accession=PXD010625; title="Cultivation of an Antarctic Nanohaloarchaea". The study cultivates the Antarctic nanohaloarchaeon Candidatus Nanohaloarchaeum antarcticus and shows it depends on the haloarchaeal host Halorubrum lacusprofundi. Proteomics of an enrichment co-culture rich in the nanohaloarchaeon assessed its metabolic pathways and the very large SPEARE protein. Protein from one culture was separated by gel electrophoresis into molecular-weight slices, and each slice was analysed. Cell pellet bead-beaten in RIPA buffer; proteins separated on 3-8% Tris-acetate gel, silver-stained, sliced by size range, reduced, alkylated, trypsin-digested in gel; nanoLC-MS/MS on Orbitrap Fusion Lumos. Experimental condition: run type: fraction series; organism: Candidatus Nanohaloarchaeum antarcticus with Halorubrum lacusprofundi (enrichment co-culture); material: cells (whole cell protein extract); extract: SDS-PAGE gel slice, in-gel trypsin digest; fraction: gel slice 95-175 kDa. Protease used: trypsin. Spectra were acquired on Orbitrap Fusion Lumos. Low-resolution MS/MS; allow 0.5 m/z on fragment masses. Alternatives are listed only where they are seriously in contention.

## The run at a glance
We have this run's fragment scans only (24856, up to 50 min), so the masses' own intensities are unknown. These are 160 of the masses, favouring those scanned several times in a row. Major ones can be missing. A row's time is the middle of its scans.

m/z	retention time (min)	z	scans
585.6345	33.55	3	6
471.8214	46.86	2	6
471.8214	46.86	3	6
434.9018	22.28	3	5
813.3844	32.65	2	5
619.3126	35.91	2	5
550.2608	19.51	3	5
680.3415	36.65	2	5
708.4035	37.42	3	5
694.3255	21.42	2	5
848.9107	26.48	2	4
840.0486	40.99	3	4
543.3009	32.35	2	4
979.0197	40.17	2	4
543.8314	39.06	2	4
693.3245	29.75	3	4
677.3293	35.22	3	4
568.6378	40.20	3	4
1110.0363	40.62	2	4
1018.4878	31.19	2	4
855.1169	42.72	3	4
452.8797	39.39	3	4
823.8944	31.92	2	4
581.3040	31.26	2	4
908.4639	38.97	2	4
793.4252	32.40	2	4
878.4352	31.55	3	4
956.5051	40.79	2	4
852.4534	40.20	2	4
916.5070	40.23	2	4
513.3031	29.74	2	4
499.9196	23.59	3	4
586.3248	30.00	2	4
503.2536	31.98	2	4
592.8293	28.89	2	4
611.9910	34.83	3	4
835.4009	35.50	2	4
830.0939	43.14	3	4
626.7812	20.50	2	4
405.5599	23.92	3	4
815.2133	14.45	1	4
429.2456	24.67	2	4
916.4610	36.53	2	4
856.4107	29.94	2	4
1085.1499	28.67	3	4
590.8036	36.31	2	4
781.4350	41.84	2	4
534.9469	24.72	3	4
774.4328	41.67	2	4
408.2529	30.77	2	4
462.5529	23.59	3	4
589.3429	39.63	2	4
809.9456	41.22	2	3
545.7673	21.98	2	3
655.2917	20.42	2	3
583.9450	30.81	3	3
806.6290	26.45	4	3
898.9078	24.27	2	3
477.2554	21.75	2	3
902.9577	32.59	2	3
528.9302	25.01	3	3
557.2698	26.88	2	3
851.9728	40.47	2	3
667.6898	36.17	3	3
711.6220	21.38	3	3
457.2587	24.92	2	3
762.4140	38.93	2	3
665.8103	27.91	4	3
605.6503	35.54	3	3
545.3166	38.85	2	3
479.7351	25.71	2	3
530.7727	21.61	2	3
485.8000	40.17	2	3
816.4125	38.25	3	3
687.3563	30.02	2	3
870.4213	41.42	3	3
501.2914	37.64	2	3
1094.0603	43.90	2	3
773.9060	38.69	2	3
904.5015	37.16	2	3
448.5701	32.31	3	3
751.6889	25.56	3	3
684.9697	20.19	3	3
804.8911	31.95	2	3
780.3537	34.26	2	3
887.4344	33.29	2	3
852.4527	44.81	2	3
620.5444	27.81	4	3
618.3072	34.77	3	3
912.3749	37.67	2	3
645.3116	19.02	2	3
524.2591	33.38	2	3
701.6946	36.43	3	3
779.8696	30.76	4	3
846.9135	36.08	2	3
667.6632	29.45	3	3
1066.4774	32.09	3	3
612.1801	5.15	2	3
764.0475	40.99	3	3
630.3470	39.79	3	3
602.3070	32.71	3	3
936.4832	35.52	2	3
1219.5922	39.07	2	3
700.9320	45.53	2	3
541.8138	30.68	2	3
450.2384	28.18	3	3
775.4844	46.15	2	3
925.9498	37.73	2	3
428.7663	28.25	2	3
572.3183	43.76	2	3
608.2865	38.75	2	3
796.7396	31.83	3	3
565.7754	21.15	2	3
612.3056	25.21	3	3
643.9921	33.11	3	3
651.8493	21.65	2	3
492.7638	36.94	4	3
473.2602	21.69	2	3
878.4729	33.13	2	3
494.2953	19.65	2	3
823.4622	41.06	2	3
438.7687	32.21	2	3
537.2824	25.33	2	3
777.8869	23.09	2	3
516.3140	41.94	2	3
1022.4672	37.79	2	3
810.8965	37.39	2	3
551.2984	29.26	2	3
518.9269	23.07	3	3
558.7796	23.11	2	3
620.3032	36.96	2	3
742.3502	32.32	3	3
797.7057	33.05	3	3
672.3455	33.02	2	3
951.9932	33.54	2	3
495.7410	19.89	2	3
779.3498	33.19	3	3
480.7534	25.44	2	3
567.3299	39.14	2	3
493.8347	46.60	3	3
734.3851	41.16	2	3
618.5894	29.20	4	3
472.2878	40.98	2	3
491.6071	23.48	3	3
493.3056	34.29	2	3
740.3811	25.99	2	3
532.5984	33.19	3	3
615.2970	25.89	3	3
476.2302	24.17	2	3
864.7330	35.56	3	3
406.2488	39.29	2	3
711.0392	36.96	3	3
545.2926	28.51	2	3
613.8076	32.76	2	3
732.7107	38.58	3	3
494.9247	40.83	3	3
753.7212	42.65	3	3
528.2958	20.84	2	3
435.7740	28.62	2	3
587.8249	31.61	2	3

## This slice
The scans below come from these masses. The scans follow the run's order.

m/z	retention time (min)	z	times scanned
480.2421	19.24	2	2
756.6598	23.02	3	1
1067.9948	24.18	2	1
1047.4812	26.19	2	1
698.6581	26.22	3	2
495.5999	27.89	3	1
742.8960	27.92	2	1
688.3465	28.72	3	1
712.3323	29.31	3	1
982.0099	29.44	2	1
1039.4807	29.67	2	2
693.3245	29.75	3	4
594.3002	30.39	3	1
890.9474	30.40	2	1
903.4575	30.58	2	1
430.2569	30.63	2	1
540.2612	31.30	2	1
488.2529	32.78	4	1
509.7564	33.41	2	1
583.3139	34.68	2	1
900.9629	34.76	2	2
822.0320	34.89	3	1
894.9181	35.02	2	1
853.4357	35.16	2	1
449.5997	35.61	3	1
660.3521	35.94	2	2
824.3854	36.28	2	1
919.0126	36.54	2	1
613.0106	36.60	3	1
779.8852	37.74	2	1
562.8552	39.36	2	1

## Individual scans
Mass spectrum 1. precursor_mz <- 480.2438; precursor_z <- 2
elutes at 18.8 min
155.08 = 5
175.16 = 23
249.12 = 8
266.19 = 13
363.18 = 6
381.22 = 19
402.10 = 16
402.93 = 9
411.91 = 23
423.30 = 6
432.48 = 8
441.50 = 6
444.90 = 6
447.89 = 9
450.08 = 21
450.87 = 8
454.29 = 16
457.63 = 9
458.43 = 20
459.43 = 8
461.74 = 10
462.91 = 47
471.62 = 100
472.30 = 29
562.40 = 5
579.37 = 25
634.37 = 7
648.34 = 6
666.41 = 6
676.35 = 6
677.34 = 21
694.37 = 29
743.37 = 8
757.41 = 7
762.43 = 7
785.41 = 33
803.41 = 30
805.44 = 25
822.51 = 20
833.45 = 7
Top hit: HQDFTRR
Assignment confidence: 0.85
Not ruled out: another sequence or form (0.15)
Ion assignments:
| m/z | ion |
|---|---|
| 175.16 | y(1) |
| 432.48 | y(3) |
| 579.37 | y(4) |
| 694.37 | y(5) |
| 822.51 | y(6) |
| 411.91 | y(6)++ |
| 266.19 | b(2) |
| 381.22 | b(3) |
| 785.41 | b(6) |
| 562.40 | y(4)-NH3 |
| 676.35 | y(5)-H2O |
| 677.34 | y(5)-NH3 |
| 805.44 | y(6)-NH3 |
| 249.12 | b(2)-NH3 |
| 363.18 | b(3)-H2O |
| 757.41 | a(6) |
| 471.62 | precursor-H2O++ |

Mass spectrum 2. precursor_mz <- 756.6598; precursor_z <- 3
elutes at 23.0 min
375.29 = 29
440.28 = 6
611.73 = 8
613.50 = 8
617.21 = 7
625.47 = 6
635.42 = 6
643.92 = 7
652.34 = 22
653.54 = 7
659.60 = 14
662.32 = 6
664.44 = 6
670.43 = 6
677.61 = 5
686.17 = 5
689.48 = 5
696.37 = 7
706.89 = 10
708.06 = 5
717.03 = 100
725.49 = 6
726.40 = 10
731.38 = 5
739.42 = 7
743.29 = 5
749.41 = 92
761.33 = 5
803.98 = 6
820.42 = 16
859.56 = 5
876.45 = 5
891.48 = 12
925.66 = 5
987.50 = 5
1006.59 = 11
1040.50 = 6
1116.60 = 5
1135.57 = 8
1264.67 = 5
Top hit: TSTENEVDQEEDAAPPDQHR
Assignment confidence: 0.99
Ion assignments:
| m/z | ion |
|---|---|
| 440.28 | y(3) |
| 652.34 | y(5) |
| 749.41 | y(6) |
| 375.29 | y(6)++ |
| 820.42 | y(7) |
| 891.48 | y(8) |
| 1006.59 | y(9) |
| 1135.57 | y(10) |
| 1264.67 | y(11) |
| 803.98 | y(14)++ |
| 925.66 | y(16)++ |
| 1040.50 | y(18)++ |
| 662.32 | b(6) |
| 761.33 | b(7) |
| 876.45 | b(8) |
| 689.48 | b(12)++ |
| 635.42 | y(5)-NH3 |
| 731.38 | y(6)-H2O |
| 717.03 | y(19)-H2O+++ |
| 743.29 | b(7)-H2O |
| 987.50 | b(9)-NH3 |
| 653.54 | y(5) iso1 |

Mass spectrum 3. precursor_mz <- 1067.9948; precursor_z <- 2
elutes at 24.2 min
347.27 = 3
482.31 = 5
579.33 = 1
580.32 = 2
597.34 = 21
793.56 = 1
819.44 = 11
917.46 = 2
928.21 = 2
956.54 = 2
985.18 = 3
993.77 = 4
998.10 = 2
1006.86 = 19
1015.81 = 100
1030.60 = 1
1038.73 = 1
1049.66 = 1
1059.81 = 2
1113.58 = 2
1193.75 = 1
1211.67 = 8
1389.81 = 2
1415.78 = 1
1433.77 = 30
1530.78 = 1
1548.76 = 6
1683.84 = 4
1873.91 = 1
Top hit: RPLDDPVYGM[Carbamidomethyl]DAATNDATR
Assignment confidence: 0.30
Not ruled out: RPLDDPVYGMD[Carbamidomethyl]AATNDATR (0.10); another sequence or form (0.60)
The doubt is over which residue is modified.
Ion assignments, assuming the first:
| m/z | ion |
|---|---|
| 347.27 | y(3) |
| 819.44 | y(8) |
| 482.31 | b(4) |
| 597.34 | b(5) |
| 793.56 | b(7) |
| 956.54 | b(8) |
| 917.46 | y(9)-NH3 |
| 579.33 | b(5)-H2O |
| 580.32 | b(5)-NH3 |
| 1059.81 | precursor-NH3++ |

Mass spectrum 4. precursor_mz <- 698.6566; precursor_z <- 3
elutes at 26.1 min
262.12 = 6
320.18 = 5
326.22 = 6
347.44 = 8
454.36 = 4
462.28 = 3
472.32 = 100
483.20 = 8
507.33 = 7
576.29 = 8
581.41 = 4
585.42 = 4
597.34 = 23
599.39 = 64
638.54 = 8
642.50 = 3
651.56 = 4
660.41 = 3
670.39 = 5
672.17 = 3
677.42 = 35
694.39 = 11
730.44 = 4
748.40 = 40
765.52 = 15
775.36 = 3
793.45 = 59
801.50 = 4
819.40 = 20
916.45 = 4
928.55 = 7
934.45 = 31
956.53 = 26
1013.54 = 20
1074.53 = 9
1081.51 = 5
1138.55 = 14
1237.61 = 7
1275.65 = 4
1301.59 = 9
Top hit: RPLDDPVYGM[Oxidation]DAATNDATR
Assignment confidence: 0.99
Ion assignments:
| m/z | ion |
|---|---|
| 462.28 | y(4) |
| 576.29 | y(5) |
| 677.42 | y(6) |
| 748.40 | y(7) |
| 819.40 | y(8) |
| 934.45 | y(9) |
| 1081.51 | y(10) |
| 1138.55 | y(11) |
| 1301.59 | y(12) |
| 651.56 | y(12)++ |
| 597.34 | b(5) |
| 694.39 | b(6) |
| 793.45 | b(7) |
| 956.53 | b(8) |
| 1013.54 | b(9) |
| 507.33 | b(9)++ |
| 1275.65 | b(11) |
| 638.54 | b(11)++ |
| 660.41 | y(6)-NH3 |
| 730.44 | y(7)-H2O |
| 801.50 | y(8)-H2O |
| 916.45 | y(9)-H2O |
| 642.50 | y(12)-H2O++ |
| 775.36 | b(7)-H2O |
| 454.36 | a(4) |
| 765.52 | a(7) |
| 928.55 | a(8) |

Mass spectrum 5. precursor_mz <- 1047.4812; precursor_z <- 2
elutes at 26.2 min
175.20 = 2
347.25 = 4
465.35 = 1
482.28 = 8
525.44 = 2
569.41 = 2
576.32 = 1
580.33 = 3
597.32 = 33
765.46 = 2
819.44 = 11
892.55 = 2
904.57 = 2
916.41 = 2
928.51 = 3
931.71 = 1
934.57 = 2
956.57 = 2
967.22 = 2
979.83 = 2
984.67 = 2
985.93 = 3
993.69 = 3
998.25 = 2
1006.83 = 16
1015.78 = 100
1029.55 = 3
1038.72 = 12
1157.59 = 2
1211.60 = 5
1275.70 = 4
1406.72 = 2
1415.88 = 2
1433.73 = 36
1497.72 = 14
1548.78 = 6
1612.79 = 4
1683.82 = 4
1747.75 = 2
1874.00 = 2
Same neutral mass as scan 4, at another charge and at about the same time. Recurring here: that scan's b(5), b(8), b(11), y(5) and y(8).
Top hit: RPLDDPVYGM[Oxidation]DAATNDATR
Assignment confidence: 0.90
Ion assignments:
| m/z | ion |
|---|---|
| 175.20 | y(1) |
| 347.25 | y(3) |
| 576.32 | y(5) |
| 819.44 | y(8) |
| 1497.72 | y(14) |
| 1612.79 | y(15) |
| 482.28 | b(4) |
| 597.32 | b(5) |
| 956.57 | b(8) |
| 1275.70 | b(11) |
| 1747.75 | b(16) |
| 916.41 | y(9)-H2O |
| 465.35 | b(4)-NH3 |
| 580.33 | b(5)-NH3 |
| 765.46 | a(7) |
| 928.51 | a(8) |
| 1038.72 | precursor-H2O++ |

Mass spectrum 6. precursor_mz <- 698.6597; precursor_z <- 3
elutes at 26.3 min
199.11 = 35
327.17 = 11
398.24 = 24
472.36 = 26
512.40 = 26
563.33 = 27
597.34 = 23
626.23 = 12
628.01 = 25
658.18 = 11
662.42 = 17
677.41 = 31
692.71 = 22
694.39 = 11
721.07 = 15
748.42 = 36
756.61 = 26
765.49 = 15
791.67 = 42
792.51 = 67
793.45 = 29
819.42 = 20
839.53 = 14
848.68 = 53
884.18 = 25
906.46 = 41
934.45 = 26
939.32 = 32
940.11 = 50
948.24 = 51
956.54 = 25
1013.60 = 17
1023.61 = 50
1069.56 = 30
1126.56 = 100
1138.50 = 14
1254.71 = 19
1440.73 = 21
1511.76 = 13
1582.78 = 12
Same precursor as scan 4 and at about the same time. The peaks in common include that scan's b(6), b(8), b(9), y(6), y(7), y(8), y(9) and y(11).
Top hit: RPLDDPVYGM[Oxidation]DAATNDATR
Assignment confidence: 0.99
Ion assignments:
| m/z | ion |
|---|---|
| 677.41 | y(6) |
| 748.42 | y(7) |
| 819.42 | y(8) |
| 934.45 | y(9) |
| 1138.50 | y(11) |
| 597.34 | b(5) |
| 694.39 | b(6) |
| 956.54 | b(8) |
| 1013.60 | b(9) |
| 765.49 | a(7) |
| 692.71 | precursor-H2O+++ |

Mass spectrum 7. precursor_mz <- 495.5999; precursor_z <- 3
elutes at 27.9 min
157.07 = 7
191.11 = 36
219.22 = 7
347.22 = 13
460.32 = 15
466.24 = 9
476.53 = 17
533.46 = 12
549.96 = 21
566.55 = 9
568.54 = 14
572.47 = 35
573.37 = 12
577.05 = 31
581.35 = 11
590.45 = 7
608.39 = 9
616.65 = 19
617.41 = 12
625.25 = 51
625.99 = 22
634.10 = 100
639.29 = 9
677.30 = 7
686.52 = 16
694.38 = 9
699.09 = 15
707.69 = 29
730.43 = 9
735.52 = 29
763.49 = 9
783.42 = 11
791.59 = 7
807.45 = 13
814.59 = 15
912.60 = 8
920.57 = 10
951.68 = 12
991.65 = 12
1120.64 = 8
Top hit: AFNSNHQILLAEK
Assignment confidence: 0.99
Ion assignments:
| m/z | ion |
|---|---|
| 347.22 | y(3) |
| 460.32 | y(4) |
| 573.37 | y(5) |
| 686.52 | y(6) |
| 814.59 | y(7) |
| 951.68 | y(8) |
| 476.53 | y(8)++ |
| 533.46 | y(9)++ |
| 577.05 | y(10)++ |
| 634.10 | y(11)++ |
| 707.69 | y(12)++ |
| 219.22 | b(2) |
| 912.60 | b(8) |
| 1120.64 | b(10)-H2O |
| 191.11 | a(2) |

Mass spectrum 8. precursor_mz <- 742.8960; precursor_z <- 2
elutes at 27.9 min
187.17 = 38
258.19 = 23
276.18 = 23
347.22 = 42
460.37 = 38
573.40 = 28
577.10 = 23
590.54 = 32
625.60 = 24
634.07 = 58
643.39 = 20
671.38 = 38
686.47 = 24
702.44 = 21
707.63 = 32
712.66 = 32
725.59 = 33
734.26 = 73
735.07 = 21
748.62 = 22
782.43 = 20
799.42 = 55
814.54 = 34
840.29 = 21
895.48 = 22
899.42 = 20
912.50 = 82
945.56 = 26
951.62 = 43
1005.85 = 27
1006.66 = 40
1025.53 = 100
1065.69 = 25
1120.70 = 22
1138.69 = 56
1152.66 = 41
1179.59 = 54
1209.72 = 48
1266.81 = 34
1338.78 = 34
Same neutral mass as scan 7, in a different charge state and at about the same time. Shared peaks include scan 7's y(4), y(5), y(6), y(7), y(8), y(10)++, y(11)++ and y(12)++.
Top hit: AFNSNHQILLAEK
Assignment confidence: 0.99
Ion assignments:
| m/z | ion |
|---|---|
| 276.18 | y(2) |
| 347.22 | y(3) |
| 460.37 | y(4) |
| 573.40 | y(5) |
| 686.47 | y(6) |
| 814.54 | y(7) |
| 951.62 | y(8) |
| 1065.69 | y(9) |
| 1152.66 | y(10) |
| 577.10 | y(10)++ |
| 1266.81 | y(11) |
| 634.07 | y(11)++ |
| 707.63 | y(12)++ |
| 671.38 | b(6) |
| 799.42 | b(7) |
| 912.50 | b(8) |
| 1025.53 | b(9) |
| 1138.69 | b(10) |
| 1209.72 | b(11) |
| 1338.78 | b(12) |
| 258.19 | y(2)-H2O |
| 782.43 | b(7)-NH3 |
| 895.48 | b(8)-NH3 |
| 1120.70 | b(10)-H2O |
| 643.39 | a(6) |
| 734.26 | precursor-H2O++ |

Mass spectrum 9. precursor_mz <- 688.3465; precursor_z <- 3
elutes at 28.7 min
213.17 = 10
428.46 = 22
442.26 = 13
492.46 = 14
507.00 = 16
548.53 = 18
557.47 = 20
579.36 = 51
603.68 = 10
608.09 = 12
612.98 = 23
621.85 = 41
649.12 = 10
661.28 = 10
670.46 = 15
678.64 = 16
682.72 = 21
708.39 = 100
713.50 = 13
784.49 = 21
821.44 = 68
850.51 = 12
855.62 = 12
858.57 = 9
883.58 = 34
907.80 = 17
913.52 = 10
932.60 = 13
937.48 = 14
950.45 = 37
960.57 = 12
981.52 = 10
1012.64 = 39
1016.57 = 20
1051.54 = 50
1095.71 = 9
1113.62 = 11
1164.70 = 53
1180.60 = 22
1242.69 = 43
Top hit: AKERLDAVETEIESTESR
Assignment confidence: 0.99
Ion assignments:
| m/z | ion |
|---|---|
| 579.36 | y(5) |
| 708.39 | y(6) |
| 821.44 | y(7) |
| 950.45 | y(8) |
| 1051.54 | y(9) |
| 1180.60 | y(10) |
| 932.60 | y(16)++ |
| 713.50 | b(6) |
| 784.49 | b(7) |
| 883.58 | b(8) |
| 442.26 | b(8)++ |
| 1012.64 | b(9) |
| 507.00 | b(9)++ |
| 1113.62 | b(10) |
| 557.47 | b(10)++ |
| 1242.69 | b(11) |
| 621.85 | b(11)++ |
| 678.64 | b(12)++ |
| 548.53 | b(10)-H2O++ |
| 612.98 | b(11)-H2O++ |
| 855.62 | a(8) |
| 682.72 | precursor-H2O+++ |

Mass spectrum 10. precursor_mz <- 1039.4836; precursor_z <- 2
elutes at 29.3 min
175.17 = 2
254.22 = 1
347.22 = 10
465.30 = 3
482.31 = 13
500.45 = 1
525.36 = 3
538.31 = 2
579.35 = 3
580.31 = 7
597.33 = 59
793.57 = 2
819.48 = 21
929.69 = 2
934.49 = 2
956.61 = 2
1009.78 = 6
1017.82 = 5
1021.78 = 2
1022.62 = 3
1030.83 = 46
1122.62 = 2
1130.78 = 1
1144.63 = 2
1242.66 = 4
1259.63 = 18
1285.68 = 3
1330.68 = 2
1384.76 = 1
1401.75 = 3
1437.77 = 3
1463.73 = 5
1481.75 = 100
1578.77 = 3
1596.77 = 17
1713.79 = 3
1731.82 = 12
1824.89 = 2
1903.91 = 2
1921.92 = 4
Relative to scan 5, the neutral mass is about 16.00 Da lighter. Shared peaks include that scan's b(4), b(5), b(8), y(1), y(3) and y(8). Moved by the same mass: scan 5's b(11) to 1259.63, b(16) to 1731.82, y(14) to 1481.75, y(15) to 1596.77.
Top hit: RPLDDPVYGMDAATNDATR
Assignment confidence: 0.99
Ion assignments:
| m/z | ion |
|---|---|
| 175.17 | y(1) |
| 347.22 | y(3) |
| 819.48 | y(8) |
| 934.49 | y(9) |
| 1122.62 | y(11) |
| 1285.68 | y(12) |
| 1481.75 | y(14) |
| 1596.77 | y(15) |
| 1824.89 | y(17) |
| 1921.92 | y(18) |
| 254.22 | b(2) |
| 482.31 | b(4) |
| 597.33 | b(5) |
| 793.57 | b(7) |
| 956.61 | b(8) |
| 1144.63 | b(10) |
| 1259.63 | b(11) |
| 1330.68 | b(12) |
| 1401.75 | b(13) |
| 1731.82 | b(16) |
| 1463.73 | y(14)-H2O |
| 1578.77 | y(15)-H2O |
| 465.30 | b(4)-NH3 |
| 579.35 | b(5)-H2O |
| 580.31 | b(5)-NH3 |
| 1242.66 | b(11)-NH3 |
| 1713.79 | b(16)-H2O |
| 1030.83 | precursor-H2O++ |

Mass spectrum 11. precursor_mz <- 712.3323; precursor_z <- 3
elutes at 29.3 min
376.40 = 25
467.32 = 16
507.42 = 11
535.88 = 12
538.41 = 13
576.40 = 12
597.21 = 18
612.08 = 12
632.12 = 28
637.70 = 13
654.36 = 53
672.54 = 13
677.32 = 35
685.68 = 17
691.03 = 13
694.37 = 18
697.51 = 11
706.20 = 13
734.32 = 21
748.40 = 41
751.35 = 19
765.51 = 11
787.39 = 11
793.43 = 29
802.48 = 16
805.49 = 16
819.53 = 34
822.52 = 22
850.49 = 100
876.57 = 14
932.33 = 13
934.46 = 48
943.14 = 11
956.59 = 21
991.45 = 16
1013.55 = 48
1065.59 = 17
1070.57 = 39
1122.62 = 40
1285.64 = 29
Top hit: no peptide assigned

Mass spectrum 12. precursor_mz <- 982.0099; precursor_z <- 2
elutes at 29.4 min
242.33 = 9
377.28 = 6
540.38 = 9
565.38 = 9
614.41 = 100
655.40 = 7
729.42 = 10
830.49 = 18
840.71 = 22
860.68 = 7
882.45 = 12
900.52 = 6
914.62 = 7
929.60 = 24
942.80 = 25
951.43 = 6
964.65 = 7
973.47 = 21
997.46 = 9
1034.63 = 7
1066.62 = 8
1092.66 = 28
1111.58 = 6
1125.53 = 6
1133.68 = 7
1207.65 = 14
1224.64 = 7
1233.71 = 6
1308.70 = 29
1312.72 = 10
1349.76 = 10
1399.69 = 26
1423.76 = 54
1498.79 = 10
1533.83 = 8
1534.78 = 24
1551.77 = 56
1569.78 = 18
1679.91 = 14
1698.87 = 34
Top hit: VALKQDTDYVTDPTAIGR
Assignment confidence: 0.99
Ion assignments:
| m/z | ion |
|---|---|
| 614.41 | y(6) |
| 729.42 | y(7) |
| 830.49 | y(8) |
| 929.60 | y(9) |
| 1092.66 | y(10) |
| 1207.65 | y(11) |
| 1308.70 | y(12) |
| 1423.76 | y(13) |
| 1551.77 | y(14) |
| 1679.91 | y(15) |
| 840.71 | y(15)++ |
| 540.38 | b(5) |
| 655.40 | b(6) |
| 1034.63 | b(9) |
| 1133.68 | b(10) |
| 1349.76 | b(12) |
| 1533.83 | y(14)-H2O |
| 1534.78 | y(14)-NH3 |

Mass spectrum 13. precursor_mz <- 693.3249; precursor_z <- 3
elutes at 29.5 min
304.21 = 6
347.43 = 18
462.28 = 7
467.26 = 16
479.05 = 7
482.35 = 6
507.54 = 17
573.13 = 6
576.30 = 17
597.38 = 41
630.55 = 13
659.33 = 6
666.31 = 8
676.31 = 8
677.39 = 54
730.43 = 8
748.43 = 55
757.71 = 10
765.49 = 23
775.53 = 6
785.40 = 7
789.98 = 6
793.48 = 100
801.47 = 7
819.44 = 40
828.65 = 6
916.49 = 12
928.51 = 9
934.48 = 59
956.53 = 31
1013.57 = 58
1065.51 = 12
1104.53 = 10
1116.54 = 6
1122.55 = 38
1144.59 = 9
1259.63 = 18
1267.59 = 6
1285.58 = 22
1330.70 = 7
Same neutral mass as scan 10, at another charge and at about the same time. The peaks in common include scan 10's b(8), b(10), b(11), b(12), y(8), y(9), y(11) and y(12).
Top hit: RPLDDPVYGMDAATNDATR
Assignment confidence: 0.99
Ion assignments:
| m/z | ion |
|---|---|
| 462.28 | y(4) |
| 576.30 | y(5) |
| 677.39 | y(6) |
| 748.43 | y(7) |
| 819.44 | y(8) |
| 934.48 | y(9) |
| 1065.51 | y(10) |
| 1122.55 | y(11) |
| 1285.58 | y(12) |
| 482.35 | b(4) |
| 597.38 | b(5) |
| 793.48 | b(7) |
| 956.53 | b(8) |
| 479.05 | b(8)++ |
| 1013.57 | b(9) |
| 507.54 | b(9)++ |
| 1144.59 | b(10) |
| 573.13 | b(10)++ |
| 1259.63 | b(11) |
| 630.55 | b(11)++ |
| 1330.70 | b(12) |
| 666.31 | b(12)++ |
| 659.33 | y(6)-H2O |
| 730.43 | y(7)-H2O |
| 801.47 | y(8)-H2O |
| 916.49 | y(9)-H2O |
| 1104.53 | y(11)-H2O |
| 1267.59 | y(12)-H2O |
| 789.98 | y(15)-H2O++ |
| 676.31 | b(6)-H2O |
| 775.53 | b(7)-H2O |
| 765.49 | a(7) |
| 928.51 | a(8) |

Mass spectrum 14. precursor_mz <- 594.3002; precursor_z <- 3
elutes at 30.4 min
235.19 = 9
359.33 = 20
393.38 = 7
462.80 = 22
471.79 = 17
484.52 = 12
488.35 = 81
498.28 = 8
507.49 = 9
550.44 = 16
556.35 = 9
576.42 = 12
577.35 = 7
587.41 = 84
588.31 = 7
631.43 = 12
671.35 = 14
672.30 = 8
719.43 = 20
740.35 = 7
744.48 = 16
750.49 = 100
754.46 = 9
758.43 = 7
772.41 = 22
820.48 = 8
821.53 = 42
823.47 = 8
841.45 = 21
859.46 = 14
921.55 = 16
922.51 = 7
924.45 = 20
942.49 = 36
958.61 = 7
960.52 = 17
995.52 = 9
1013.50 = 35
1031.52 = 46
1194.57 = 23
Top hit: AIAHYDTSTAYVEALR
Assignment confidence: 0.99
Ion assignments:
| m/z | ion |
|---|---|
| 359.33 | y(3) |
| 488.35 | y(4) |
| 587.41 | y(5) |
| 750.49 | y(6) |
| 821.53 | y(7) |
| 393.38 | b(4) |
| 556.35 | b(5) |
| 671.35 | b(6) |
| 772.41 | b(7) |
| 859.46 | b(8) |
| 960.52 | b(9) |
| 1031.52 | b(10) |
| 1194.57 | b(11) |
| 841.45 | b(8)-H2O |
| 942.49 | b(9)-H2O |
| 471.79 | b(9)-H2O++ |
| 1013.50 | b(10)-H2O |
| 507.49 | b(10)-H2O++ |
| 744.48 | a(7) |
| 754.46 | b(7)-H2O or y(13)-H2O++ |
| 588.31 | y(5) iso1 |
| 672.30 | b(6) iso1 |

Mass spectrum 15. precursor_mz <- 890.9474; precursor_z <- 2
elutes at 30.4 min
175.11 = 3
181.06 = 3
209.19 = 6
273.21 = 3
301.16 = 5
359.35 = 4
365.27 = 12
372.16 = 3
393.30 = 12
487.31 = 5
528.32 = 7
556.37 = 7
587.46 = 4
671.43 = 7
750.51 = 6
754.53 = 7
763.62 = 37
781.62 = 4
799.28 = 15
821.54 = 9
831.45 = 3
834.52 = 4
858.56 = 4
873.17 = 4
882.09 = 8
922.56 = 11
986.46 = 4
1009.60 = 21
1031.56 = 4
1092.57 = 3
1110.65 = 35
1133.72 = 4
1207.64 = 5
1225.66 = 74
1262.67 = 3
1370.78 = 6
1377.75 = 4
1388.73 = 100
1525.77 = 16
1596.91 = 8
The same neutral mass as scan 14, at another charge and at about the same time. Recurring here: scan 14's b(4), b(5), b(6), b(10), y(3), y(5), y(6) and y(7).
Top hit: AIAHYDTSTAYVEALR
Assignment confidence: 0.99
Ion assignments:
| m/z | ion |
|---|---|
| 175.11 | y(1) |
| 359.35 | y(3) |
| 587.46 | y(5) |
| 750.51 | y(6) |
| 821.54 | y(7) |
| 922.56 | y(8) |
| 1009.60 | y(9) |
| 1110.65 | y(10) |
| 1225.66 | y(11) |
| 1388.73 | y(12) |
| 1525.77 | y(13) |
| 763.62 | y(13)++ |
| 1596.91 | y(14) |
| 799.28 | y(14)++ |
| 393.30 | b(4) |
| 556.37 | b(5) |
| 671.43 | b(6) |
| 1031.56 | b(10) |
| 1092.57 | y(10)-H2O |
| 1207.64 | y(11)-H2O |
| 1370.78 | y(12)-H2O |
| 365.27 | a(4) |
| 528.32 | a(5) |
| 831.45 | a(8) |
| 882.09 | precursor-H2O++ |

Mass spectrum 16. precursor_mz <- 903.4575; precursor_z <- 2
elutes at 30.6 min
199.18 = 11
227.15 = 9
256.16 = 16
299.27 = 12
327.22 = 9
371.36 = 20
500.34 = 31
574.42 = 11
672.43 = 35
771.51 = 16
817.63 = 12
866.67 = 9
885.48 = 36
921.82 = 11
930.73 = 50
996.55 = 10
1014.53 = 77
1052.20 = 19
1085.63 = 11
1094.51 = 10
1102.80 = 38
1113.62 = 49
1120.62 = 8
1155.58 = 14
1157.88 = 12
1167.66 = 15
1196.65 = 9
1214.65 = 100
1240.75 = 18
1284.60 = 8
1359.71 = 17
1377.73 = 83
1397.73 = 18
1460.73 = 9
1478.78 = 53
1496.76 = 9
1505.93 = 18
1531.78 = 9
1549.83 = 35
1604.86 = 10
Top hit: GVVATYTVENVGDEPVR as its M+1 isotope
Assignment confidence: 0.99
Ion assignments:
| m/z | ion |
|---|---|
| 371.36 | y(3) |
| 500.34 | y(4) |
| 672.43 | y(6) |
| 771.51 | y(7) |
| 885.48 | y(8) |
| 1014.53 | y(9) |
| 1113.62 | y(10) |
| 1214.65 | y(11) |
| 1377.73 | y(12) |
| 1478.78 | y(13) |
| 1549.83 | y(14) |
| 256.16 | b(3) |
| 327.22 | b(4) |
| 1531.78 | b(15) |
| 996.55 | y(9)-H2O |
| 1196.65 | y(11)-H2O |
| 1359.71 | y(12)-H2O |
| 1460.73 | y(13)-H2O |
| 299.27 | a(4) |

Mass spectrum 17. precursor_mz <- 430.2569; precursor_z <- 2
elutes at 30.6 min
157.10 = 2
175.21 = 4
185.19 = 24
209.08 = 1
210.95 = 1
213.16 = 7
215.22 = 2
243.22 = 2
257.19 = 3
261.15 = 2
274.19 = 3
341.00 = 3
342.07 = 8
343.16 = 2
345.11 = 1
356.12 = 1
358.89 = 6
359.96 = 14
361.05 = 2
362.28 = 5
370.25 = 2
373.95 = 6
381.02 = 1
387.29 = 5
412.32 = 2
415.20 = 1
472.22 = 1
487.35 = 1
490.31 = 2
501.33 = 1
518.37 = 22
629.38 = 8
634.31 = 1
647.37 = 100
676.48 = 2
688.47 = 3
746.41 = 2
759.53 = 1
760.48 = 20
Top hit: VIEMIVR
Assignment confidence: 0.99
Ion assignments:
| m/z | ion |
|---|---|
| 175.21 | y(1) |
| 274.19 | y(2) |
| 387.29 | y(3) |
| 518.37 | y(4) |
| 647.37 | y(5) |
| 760.48 | y(6) |
| 213.16 | b(2) |
| 342.07 | b(3) |
| 257.19 | y(2)-NH3 |
| 629.38 | y(5)-H2O |
| 185.19 | a(2) |

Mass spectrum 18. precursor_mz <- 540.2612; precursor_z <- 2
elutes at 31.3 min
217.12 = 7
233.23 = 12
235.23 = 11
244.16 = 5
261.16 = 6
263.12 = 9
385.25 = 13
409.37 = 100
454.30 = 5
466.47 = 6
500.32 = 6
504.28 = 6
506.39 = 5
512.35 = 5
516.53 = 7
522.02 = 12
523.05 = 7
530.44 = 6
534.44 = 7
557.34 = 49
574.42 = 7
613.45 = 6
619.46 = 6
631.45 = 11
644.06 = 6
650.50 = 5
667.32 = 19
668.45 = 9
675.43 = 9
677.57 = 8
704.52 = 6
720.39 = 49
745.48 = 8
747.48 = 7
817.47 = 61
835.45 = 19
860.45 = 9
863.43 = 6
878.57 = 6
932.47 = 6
Top hit: FDPYGDLPR
Assignment confidence: 0.99
Ion assignments:
| m/z | ion |
|---|---|
| 385.25 | y(3) |
| 500.32 | y(4) |
| 557.34 | y(5) |
| 720.39 | y(6) |
| 817.47 | y(7) |
| 409.37 | y(7)++ |
| 932.47 | y(8) |
| 263.12 | b(2) |
| 235.23 | a(2) |
| 667.32 | a(6) |

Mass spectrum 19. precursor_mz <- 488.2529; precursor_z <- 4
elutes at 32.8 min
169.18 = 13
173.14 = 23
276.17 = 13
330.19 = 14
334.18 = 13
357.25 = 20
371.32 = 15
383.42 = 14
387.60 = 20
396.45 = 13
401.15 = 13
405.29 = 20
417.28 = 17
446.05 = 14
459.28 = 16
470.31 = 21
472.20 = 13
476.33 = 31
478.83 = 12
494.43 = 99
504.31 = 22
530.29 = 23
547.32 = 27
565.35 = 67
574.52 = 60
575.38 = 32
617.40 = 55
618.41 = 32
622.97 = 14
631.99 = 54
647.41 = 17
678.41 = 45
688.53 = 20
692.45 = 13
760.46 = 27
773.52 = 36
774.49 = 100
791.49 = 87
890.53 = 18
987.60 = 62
Top hit: VGEFAALDC[Carbamidomethyl]PVLIGHSHK
Assignment confidence: 0.99
Ion assignments:
| m/z | ion |
|---|---|
| 371.32 | y(3) |
| 565.35 | y(5) |
| 678.41 | y(6) |
| 791.49 | y(7) |
| 396.45 | y(7)++ |
| 890.53 | y(8) |
| 446.05 | y(8)++ |
| 987.60 | y(9) |
| 494.43 | y(9)++ |
| 330.19 | y(9)+++ |
| 574.52 | y(10)++ |
| 383.42 | y(10)+++ |
| 631.99 | y(11)++ |
| 459.28 | y(12)+++ |
| 504.31 | b(5) |
| 773.52 | y(7)-H2O |
| 774.49 | y(7)-NH3 |
| 622.97 | y(11)-H2O++ |
| 405.29 | a(4) |
| 476.33 | a(5) |
| 547.32 | y(5)-H2O or a(6) |
| 688.53 | y(12)++ or b(7) |

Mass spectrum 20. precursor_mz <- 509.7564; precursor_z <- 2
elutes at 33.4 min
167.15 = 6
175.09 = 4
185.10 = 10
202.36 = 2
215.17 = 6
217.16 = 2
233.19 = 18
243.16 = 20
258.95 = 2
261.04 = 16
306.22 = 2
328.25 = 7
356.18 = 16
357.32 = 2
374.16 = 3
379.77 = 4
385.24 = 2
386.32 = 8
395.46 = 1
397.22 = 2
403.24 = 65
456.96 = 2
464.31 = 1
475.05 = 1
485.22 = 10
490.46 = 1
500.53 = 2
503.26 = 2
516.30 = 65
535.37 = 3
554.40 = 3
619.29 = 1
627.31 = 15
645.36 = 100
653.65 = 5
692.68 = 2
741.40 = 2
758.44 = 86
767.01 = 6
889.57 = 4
Top hit: EMIELPMR
Assignment confidence: 0.99
Ion assignments:
| m/z | ion |
|---|---|
| 175.09 | y(1) |
| 306.22 | y(2) |
| 403.24 | y(3) |
| 516.30 | y(4) |
| 645.36 | y(5) |
| 758.44 | y(6) |
| 379.77 | y(6)++ |
| 889.57 | y(7) |
| 261.04 | b(2) |
| 374.16 | b(3) |
| 503.26 | b(4) |
| 385.24 | y(3)-H2O |
| 386.32 | y(3)-NH3 |
| 627.31 | y(5)-H2O |
| 243.16 | b(2)-H2O |
| 356.18 | b(3)-H2O |
| 485.22 | b(4)-H2O |
| 233.19 | a(2) |
| 357.32 | b(3)-H2O iso1 |

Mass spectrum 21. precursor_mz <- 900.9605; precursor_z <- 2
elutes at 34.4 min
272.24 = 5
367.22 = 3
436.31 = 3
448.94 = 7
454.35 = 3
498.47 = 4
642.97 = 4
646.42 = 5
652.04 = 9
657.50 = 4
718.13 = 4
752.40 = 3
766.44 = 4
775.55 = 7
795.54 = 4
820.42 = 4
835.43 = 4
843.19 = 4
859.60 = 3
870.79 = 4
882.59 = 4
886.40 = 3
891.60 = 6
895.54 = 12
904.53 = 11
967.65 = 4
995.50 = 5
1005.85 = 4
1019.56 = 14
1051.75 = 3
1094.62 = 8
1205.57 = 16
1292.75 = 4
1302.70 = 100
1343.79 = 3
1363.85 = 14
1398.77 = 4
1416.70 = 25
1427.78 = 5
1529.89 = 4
Top hit: VATLNPWDEETVTAVR
Assignment confidence: 0.99
Ion assignments:
| m/z | ion |
|---|---|
| 646.42 | y(6) |
| 775.55 | y(7) |
| 904.53 | y(8) |
| 1019.56 | y(9) |
| 1205.57 | y(10) |
| 1302.70 | y(11) |
| 652.04 | y(11)++ |
| 1416.70 | y(12) |
| 1529.89 | y(13) |
| 272.24 | b(3) |
| 642.97 | y(11)-H2O++ |
| 1398.77 | y(12)-H2O |
| 367.22 | b(4)-H2O |

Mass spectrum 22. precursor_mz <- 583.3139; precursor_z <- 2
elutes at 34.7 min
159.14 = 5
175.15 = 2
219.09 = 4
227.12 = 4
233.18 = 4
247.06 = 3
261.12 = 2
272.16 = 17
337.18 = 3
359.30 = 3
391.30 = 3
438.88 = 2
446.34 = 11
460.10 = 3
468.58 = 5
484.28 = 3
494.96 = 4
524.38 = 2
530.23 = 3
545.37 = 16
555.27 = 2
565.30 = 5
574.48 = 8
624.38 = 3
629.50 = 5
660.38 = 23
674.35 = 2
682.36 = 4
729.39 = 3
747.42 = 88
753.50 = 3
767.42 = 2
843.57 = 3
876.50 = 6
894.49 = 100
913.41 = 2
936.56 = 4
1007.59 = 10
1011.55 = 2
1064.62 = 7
Top hit: TGLFSDVSLAR
Assignment confidence: 0.99
Ion assignments:
| m/z | ion |
|---|---|
| 175.15 | y(1) |
| 359.30 | y(3) |
| 446.34 | y(4) |
| 545.37 | y(5) |
| 660.38 | y(6) |
| 747.42 | y(7) |
| 894.49 | y(8) |
| 1007.59 | y(9) |
| 1064.62 | y(10) |
| 159.14 | b(2) |
| 272.16 | b(3) |
| 729.39 | y(7)-H2O |
| 876.50 | y(8)-H2O |
| 391.30 | a(4) |
| 574.48 | precursor-H2O++ |

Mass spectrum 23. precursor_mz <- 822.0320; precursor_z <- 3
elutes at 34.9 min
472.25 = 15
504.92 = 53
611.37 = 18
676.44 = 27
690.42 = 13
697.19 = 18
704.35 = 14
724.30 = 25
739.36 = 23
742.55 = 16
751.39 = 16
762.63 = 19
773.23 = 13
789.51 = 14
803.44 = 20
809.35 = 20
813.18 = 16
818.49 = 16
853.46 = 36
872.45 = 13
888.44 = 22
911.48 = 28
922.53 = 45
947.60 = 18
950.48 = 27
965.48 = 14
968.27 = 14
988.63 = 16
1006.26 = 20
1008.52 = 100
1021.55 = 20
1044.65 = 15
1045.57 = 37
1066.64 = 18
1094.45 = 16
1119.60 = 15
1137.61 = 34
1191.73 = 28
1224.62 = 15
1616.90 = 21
Top hit: DVLESGGYEYDVEPGDGAFYGPK
Assignment confidence: 0.90
Ion assignments:
| m/z | ion |
|---|---|
| 611.37 | y(5) |
| 739.36 | y(7) |
| 911.48 | y(9) |
| 1008.52 | y(10) |
| 504.92 | y(10)++ |
| 1137.61 | y(11) |
| 676.44 | y(13)++ |
| 950.48 | b(9) |
| 1119.60 | y(11)-H2O |
| 803.44 | b(8)-H2O |
| 922.53 | a(9) |

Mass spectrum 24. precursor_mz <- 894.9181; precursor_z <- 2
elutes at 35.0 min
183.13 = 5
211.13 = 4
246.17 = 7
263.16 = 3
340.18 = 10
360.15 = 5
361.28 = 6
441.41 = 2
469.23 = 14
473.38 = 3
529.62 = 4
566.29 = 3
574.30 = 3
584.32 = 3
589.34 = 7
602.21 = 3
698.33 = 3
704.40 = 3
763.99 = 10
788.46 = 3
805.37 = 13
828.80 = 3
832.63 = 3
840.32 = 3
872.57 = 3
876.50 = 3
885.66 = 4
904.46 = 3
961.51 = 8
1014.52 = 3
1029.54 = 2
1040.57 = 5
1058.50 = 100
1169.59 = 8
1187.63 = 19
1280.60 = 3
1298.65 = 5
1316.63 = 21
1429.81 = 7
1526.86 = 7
Top hit: DFPLEEPGVTDIDDAR
Assignment confidence: 0.99
Ion assignments:
| m/z | ion |
|---|---|
| 246.17 | y(2) |
| 361.28 | y(3) |
| 589.34 | y(5) |
| 704.40 | y(6) |
| 805.37 | y(7) |
| 904.46 | y(8) |
| 961.51 | y(9) |
| 1058.50 | y(10) |
| 1187.63 | y(11) |
| 1316.63 | y(12) |
| 1429.81 | y(13) |
| 1526.86 | y(14) |
| 763.99 | y(14)++ |
| 263.16 | b(2) |
| 360.15 | b(3) |
| 473.38 | b(4) |
| 602.21 | b(5) |
| 788.46 | y(7)-NH3 |
| 1040.57 | y(10)-H2O |
| 1169.59 | y(11)-H2O |
| 1298.65 | y(12)-H2O |
| 584.32 | b(5)-H2O |
| 574.30 | a(5) |

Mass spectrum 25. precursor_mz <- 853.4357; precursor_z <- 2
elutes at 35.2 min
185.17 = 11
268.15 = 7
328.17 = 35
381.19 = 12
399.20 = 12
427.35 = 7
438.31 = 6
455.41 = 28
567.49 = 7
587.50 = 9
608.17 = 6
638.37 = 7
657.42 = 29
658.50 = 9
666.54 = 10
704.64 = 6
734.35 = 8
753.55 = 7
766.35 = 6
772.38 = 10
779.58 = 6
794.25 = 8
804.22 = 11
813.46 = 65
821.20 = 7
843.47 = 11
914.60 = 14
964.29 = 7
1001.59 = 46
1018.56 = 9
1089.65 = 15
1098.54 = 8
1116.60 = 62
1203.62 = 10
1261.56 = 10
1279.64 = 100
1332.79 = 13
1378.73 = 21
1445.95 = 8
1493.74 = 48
Top hit: IVDVYDSTPEELIGR
Assignment confidence: 0.99
Ion assignments:
| m/z | ion |
|---|---|
| 587.50 | y(5) |
| 813.46 | y(7) |
| 914.60 | y(8) |
| 1001.59 | y(9) |
| 1116.60 | y(10) |
| 1279.64 | y(11) |
| 1378.73 | y(12) |
| 1493.74 | y(13) |
| 328.17 | b(3) |
| 427.35 | b(4) |
| 1098.54 | y(10)-H2O |
| 1261.56 | y(11)-H2O |
| 185.17 | a(2) |
| 399.20 | a(4) |

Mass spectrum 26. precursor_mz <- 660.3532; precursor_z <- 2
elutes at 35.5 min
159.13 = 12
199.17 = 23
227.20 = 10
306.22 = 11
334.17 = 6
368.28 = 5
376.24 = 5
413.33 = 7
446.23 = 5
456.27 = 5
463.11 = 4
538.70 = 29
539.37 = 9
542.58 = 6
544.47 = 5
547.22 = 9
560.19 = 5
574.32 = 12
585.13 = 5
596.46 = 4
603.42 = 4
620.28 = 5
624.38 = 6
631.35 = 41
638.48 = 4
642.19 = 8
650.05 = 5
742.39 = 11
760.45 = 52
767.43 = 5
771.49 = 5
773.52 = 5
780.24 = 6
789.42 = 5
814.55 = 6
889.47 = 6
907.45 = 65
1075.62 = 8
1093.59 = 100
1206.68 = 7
Top hit: IIWFEGPTATGK
Assignment confidence: 0.99
Ion assignments:
| m/z | ion |
|---|---|
| 376.24 | y(4) |
| 574.32 | y(6) |
| 631.35 | y(7) |
| 760.45 | y(8) |
| 907.45 | y(9) |
| 1093.59 | y(10) |
| 547.22 | y(10)++ |
| 1206.68 | y(11) |
| 227.20 | b(2) |
| 413.33 | b(3) |
| 742.39 | y(8)-H2O |
| 889.47 | y(9)-H2O |
| 1075.62 | y(10)-H2O |
| 199.17 | a(2) |
| 159.13 | imm(W) |

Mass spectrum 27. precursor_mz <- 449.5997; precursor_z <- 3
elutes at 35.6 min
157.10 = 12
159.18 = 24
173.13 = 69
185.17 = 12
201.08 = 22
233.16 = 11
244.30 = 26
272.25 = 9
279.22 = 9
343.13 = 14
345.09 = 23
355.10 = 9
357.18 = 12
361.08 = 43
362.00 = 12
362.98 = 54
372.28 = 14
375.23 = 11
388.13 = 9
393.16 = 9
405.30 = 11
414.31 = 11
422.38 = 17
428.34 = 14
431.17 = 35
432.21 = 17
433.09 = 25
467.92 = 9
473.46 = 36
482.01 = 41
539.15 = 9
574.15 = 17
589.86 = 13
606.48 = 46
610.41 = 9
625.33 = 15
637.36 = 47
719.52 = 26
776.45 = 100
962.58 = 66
Top hit: TVALWGLSFKPK
Assignment confidence: 0.99
Ion assignments:
| m/z | ion |
|---|---|
| 372.28 | y(3) |
| 606.48 | y(5) |
| 719.52 | y(6) |
| 776.45 | y(7) |
| 962.58 | y(8) |
| 482.01 | y(8)++ |
| 574.15 | y(10)++ |
| 201.08 | b(2) |
| 272.25 | b(3) |
| 610.41 | b(6)-H2O |
| 173.13 | a(2) |
| 244.30 | y(2) or a(3) |
| 159.18 | imm(W) |

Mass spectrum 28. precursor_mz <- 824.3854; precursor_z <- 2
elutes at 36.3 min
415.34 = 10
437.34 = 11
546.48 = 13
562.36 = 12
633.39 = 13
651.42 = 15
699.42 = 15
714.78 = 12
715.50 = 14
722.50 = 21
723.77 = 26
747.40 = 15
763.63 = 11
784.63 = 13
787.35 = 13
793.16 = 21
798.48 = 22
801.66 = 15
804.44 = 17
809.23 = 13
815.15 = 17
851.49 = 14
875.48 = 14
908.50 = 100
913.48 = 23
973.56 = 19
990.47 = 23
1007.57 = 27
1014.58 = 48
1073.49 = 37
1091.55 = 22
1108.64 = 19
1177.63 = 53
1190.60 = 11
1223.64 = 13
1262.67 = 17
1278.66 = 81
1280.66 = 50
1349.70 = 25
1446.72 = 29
Top hit: SNPATYTDVFDYVR
Assignment confidence: 0.99
Ion assignments:
| m/z | ion |
|---|---|
| 437.34 | y(3) |
| 699.42 | y(5) |
| 798.48 | y(6) |
| 913.48 | y(7) |
| 1014.58 | y(8) |
| 1177.63 | y(9) |
| 1278.66 | y(10) |
| 1349.70 | y(11) |
| 1446.72 | y(12) |

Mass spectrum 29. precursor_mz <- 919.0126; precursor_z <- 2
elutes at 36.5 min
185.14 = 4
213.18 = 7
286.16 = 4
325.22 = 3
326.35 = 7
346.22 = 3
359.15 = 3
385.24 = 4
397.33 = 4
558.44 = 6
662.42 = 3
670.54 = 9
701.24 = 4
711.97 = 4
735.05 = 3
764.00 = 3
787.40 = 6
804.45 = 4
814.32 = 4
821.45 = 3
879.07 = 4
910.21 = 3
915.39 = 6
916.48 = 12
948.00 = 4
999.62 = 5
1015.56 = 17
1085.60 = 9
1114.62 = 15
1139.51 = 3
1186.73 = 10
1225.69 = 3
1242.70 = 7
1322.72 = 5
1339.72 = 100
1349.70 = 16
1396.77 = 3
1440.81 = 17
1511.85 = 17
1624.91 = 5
Top hit: IVIATPQVVENDLVGNR
Assignment confidence: 0.99
Ion assignments:
| m/z | ion |
|---|---|
| 346.22 | y(3) |
| 558.44 | y(5) |
| 787.40 | y(7) |
| 916.48 | y(8) |
| 1015.56 | y(9) |
| 1114.62 | y(10) |
| 1242.70 | y(11) |
| 1339.72 | y(12) |
| 670.54 | y(12)++ |
| 1440.81 | y(13) |
| 1511.85 | y(14) |
| 1624.91 | y(15) |
| 213.18 | b(2) |
| 326.35 | b(3) |
| 397.33 | b(4) |
| 1225.69 | y(11)-NH3 |
| 1322.72 | y(12)-NH3 |
| 711.97 | y(13)-H2O++ |
| 185.14 | a(2) |
| 910.21 | precursor-H2O++ |

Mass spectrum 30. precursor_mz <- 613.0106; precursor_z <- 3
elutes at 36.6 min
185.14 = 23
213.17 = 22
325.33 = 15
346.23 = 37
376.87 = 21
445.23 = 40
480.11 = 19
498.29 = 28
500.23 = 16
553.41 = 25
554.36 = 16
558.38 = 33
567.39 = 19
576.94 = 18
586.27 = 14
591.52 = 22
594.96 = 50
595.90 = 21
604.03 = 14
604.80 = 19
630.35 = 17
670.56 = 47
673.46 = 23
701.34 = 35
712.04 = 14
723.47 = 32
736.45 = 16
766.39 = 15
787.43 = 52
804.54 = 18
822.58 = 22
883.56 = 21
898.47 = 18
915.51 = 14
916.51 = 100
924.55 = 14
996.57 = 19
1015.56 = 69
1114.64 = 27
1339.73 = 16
Same neutral mass as scan 29, at another charge and at about the same time. Recurring here: that scan's y(3), y(5), y(7), y(8), y(9), y(10), y(12) and y(12)++.
Top hit: IVIATPQVVENDLVGNR
Assignment confidence: 0.99
Ion assignments:
| m/z | ion |
|---|---|
| 346.23 | y(3) |
| 445.23 | y(4) |
| 558.38 | y(5) |
| 673.46 | y(6) |
| 787.43 | y(7) |
| 916.51 | y(8) |
| 1015.56 | y(9) |
| 1114.64 | y(10) |
| 1339.73 | y(12) |
| 670.56 | y(12)++ |
| 213.17 | b(2) |
| 498.29 | b(5) |
| 723.47 | b(7) |
| 822.58 | b(8) |
| 898.47 | y(8)-H2O |
| 712.04 | y(13)-H2O++ |
| 185.14 | a(2) |
| 567.39 | a(6) |
| 804.54 | b(8)-H2O or y(15)-NH3++ |

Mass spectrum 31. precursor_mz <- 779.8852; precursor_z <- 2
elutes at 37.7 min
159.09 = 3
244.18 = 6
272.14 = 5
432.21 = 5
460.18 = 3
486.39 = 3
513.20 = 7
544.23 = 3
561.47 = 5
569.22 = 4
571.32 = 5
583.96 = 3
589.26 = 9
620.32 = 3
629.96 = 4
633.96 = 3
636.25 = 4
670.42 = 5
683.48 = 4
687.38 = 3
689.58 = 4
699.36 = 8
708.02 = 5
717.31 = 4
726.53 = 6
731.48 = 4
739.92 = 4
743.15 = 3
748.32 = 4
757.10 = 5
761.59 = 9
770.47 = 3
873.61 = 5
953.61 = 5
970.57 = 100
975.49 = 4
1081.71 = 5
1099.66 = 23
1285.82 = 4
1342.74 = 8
Top hit: SEGWEPFNVLQPR
Assignment confidence: 0.99
Ion assignments:
| m/z | ion |
|---|---|
| 272.14 | y(2) |
| 513.20 | y(4) |
| 726.53 | y(6) |
| 873.61 | y(7) |
| 970.57 | y(8) |
| 1099.66 | y(9) |
| 1285.82 | y(10) |
| 1342.74 | y(11) |
| 460.18 | b(4) |
| 589.26 | b(5) |
| 953.61 | y(8)-NH3 |
| 1081.71 | y(9)-H2O |
| 571.32 | b(5)-H2O |
| 432.21 | a(4) |
| 561.47 | a(5) |
| 159.09 | imm(W) |

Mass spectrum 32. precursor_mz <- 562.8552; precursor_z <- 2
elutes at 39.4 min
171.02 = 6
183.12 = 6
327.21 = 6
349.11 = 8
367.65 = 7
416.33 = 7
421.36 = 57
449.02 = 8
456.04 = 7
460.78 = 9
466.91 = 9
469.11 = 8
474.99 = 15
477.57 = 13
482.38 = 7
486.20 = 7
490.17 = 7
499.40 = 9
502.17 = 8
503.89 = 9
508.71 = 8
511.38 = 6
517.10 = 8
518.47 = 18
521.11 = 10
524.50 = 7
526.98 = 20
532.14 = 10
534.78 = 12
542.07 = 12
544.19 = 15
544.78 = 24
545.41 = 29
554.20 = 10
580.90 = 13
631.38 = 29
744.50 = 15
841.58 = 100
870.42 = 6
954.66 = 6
Top hit: GLLPIIEITR
Assignment confidence: 0.99
Ion assignments:
| m/z | ion |
|---|---|
| 518.47 | y(4) |
| 631.38 | y(5) |
| 744.50 | y(6) |
| 841.58 | y(7) |
| 421.36 | y(7)++ |
| 954.66 | y(8) |
| 534.78 | y(9)++ |
| 171.02 | b(2) |
| 554.20 | precursor-H2O++ |

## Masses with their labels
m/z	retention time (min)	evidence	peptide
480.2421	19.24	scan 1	HQDFTRR
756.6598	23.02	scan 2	TSTENEVDQEEDAAPPDQHR
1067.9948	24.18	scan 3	RPLDDPVYGM[Carbamidomethyl]DAATNDATR (only a guess)
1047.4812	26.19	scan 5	RPLDDPVYGM[Oxidation]DAATNDATR
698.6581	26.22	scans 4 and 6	RPLDDPVYGM[Oxidation]DAATNDATR
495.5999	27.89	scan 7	AFNSNHQILLAEK
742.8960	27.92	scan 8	AFNSNHQILLAEK
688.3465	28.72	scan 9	AKERLDAVETEIESTESR
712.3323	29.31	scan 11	unknown
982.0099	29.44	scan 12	VALKQDTDYVTDPTAIGR
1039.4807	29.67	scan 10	RPLDDPVYGMDAATNDATR
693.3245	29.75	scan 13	RPLDDPVYGMDAATNDATR
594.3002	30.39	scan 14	AIAHYDTSTAYVEALR
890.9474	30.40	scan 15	AIAHYDTSTAYVEALR
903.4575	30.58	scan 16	GVVATYTVENVGDEPVR as its M+1 isotope
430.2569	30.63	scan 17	VIEMIVR
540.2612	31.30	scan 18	FDPYGDLPR
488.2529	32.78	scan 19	VGEFAALDC[Carbamidomethyl]PVLIGHSHK
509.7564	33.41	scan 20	EMIELPMR
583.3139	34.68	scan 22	TGLFSDVSLAR
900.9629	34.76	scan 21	VATLNPWDEETVTAVR
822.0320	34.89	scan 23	DVLESGGYEYDVEPGDGAFYGPK
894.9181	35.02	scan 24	DFPLEEPGVTDIDDAR
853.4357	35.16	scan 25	IVDVYDSTPEELIGR
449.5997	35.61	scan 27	TVALWGLSFKPK
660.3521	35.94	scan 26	IIWFEGPTATGK
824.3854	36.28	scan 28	SNPATYTDVFDYVR
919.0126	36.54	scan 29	IVIATPQVVENDLVGNR
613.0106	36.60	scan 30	IVIATPQVVENDLVGNR
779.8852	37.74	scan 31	SEGWEPFNVLQPR
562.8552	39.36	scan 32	GLLPIIEITR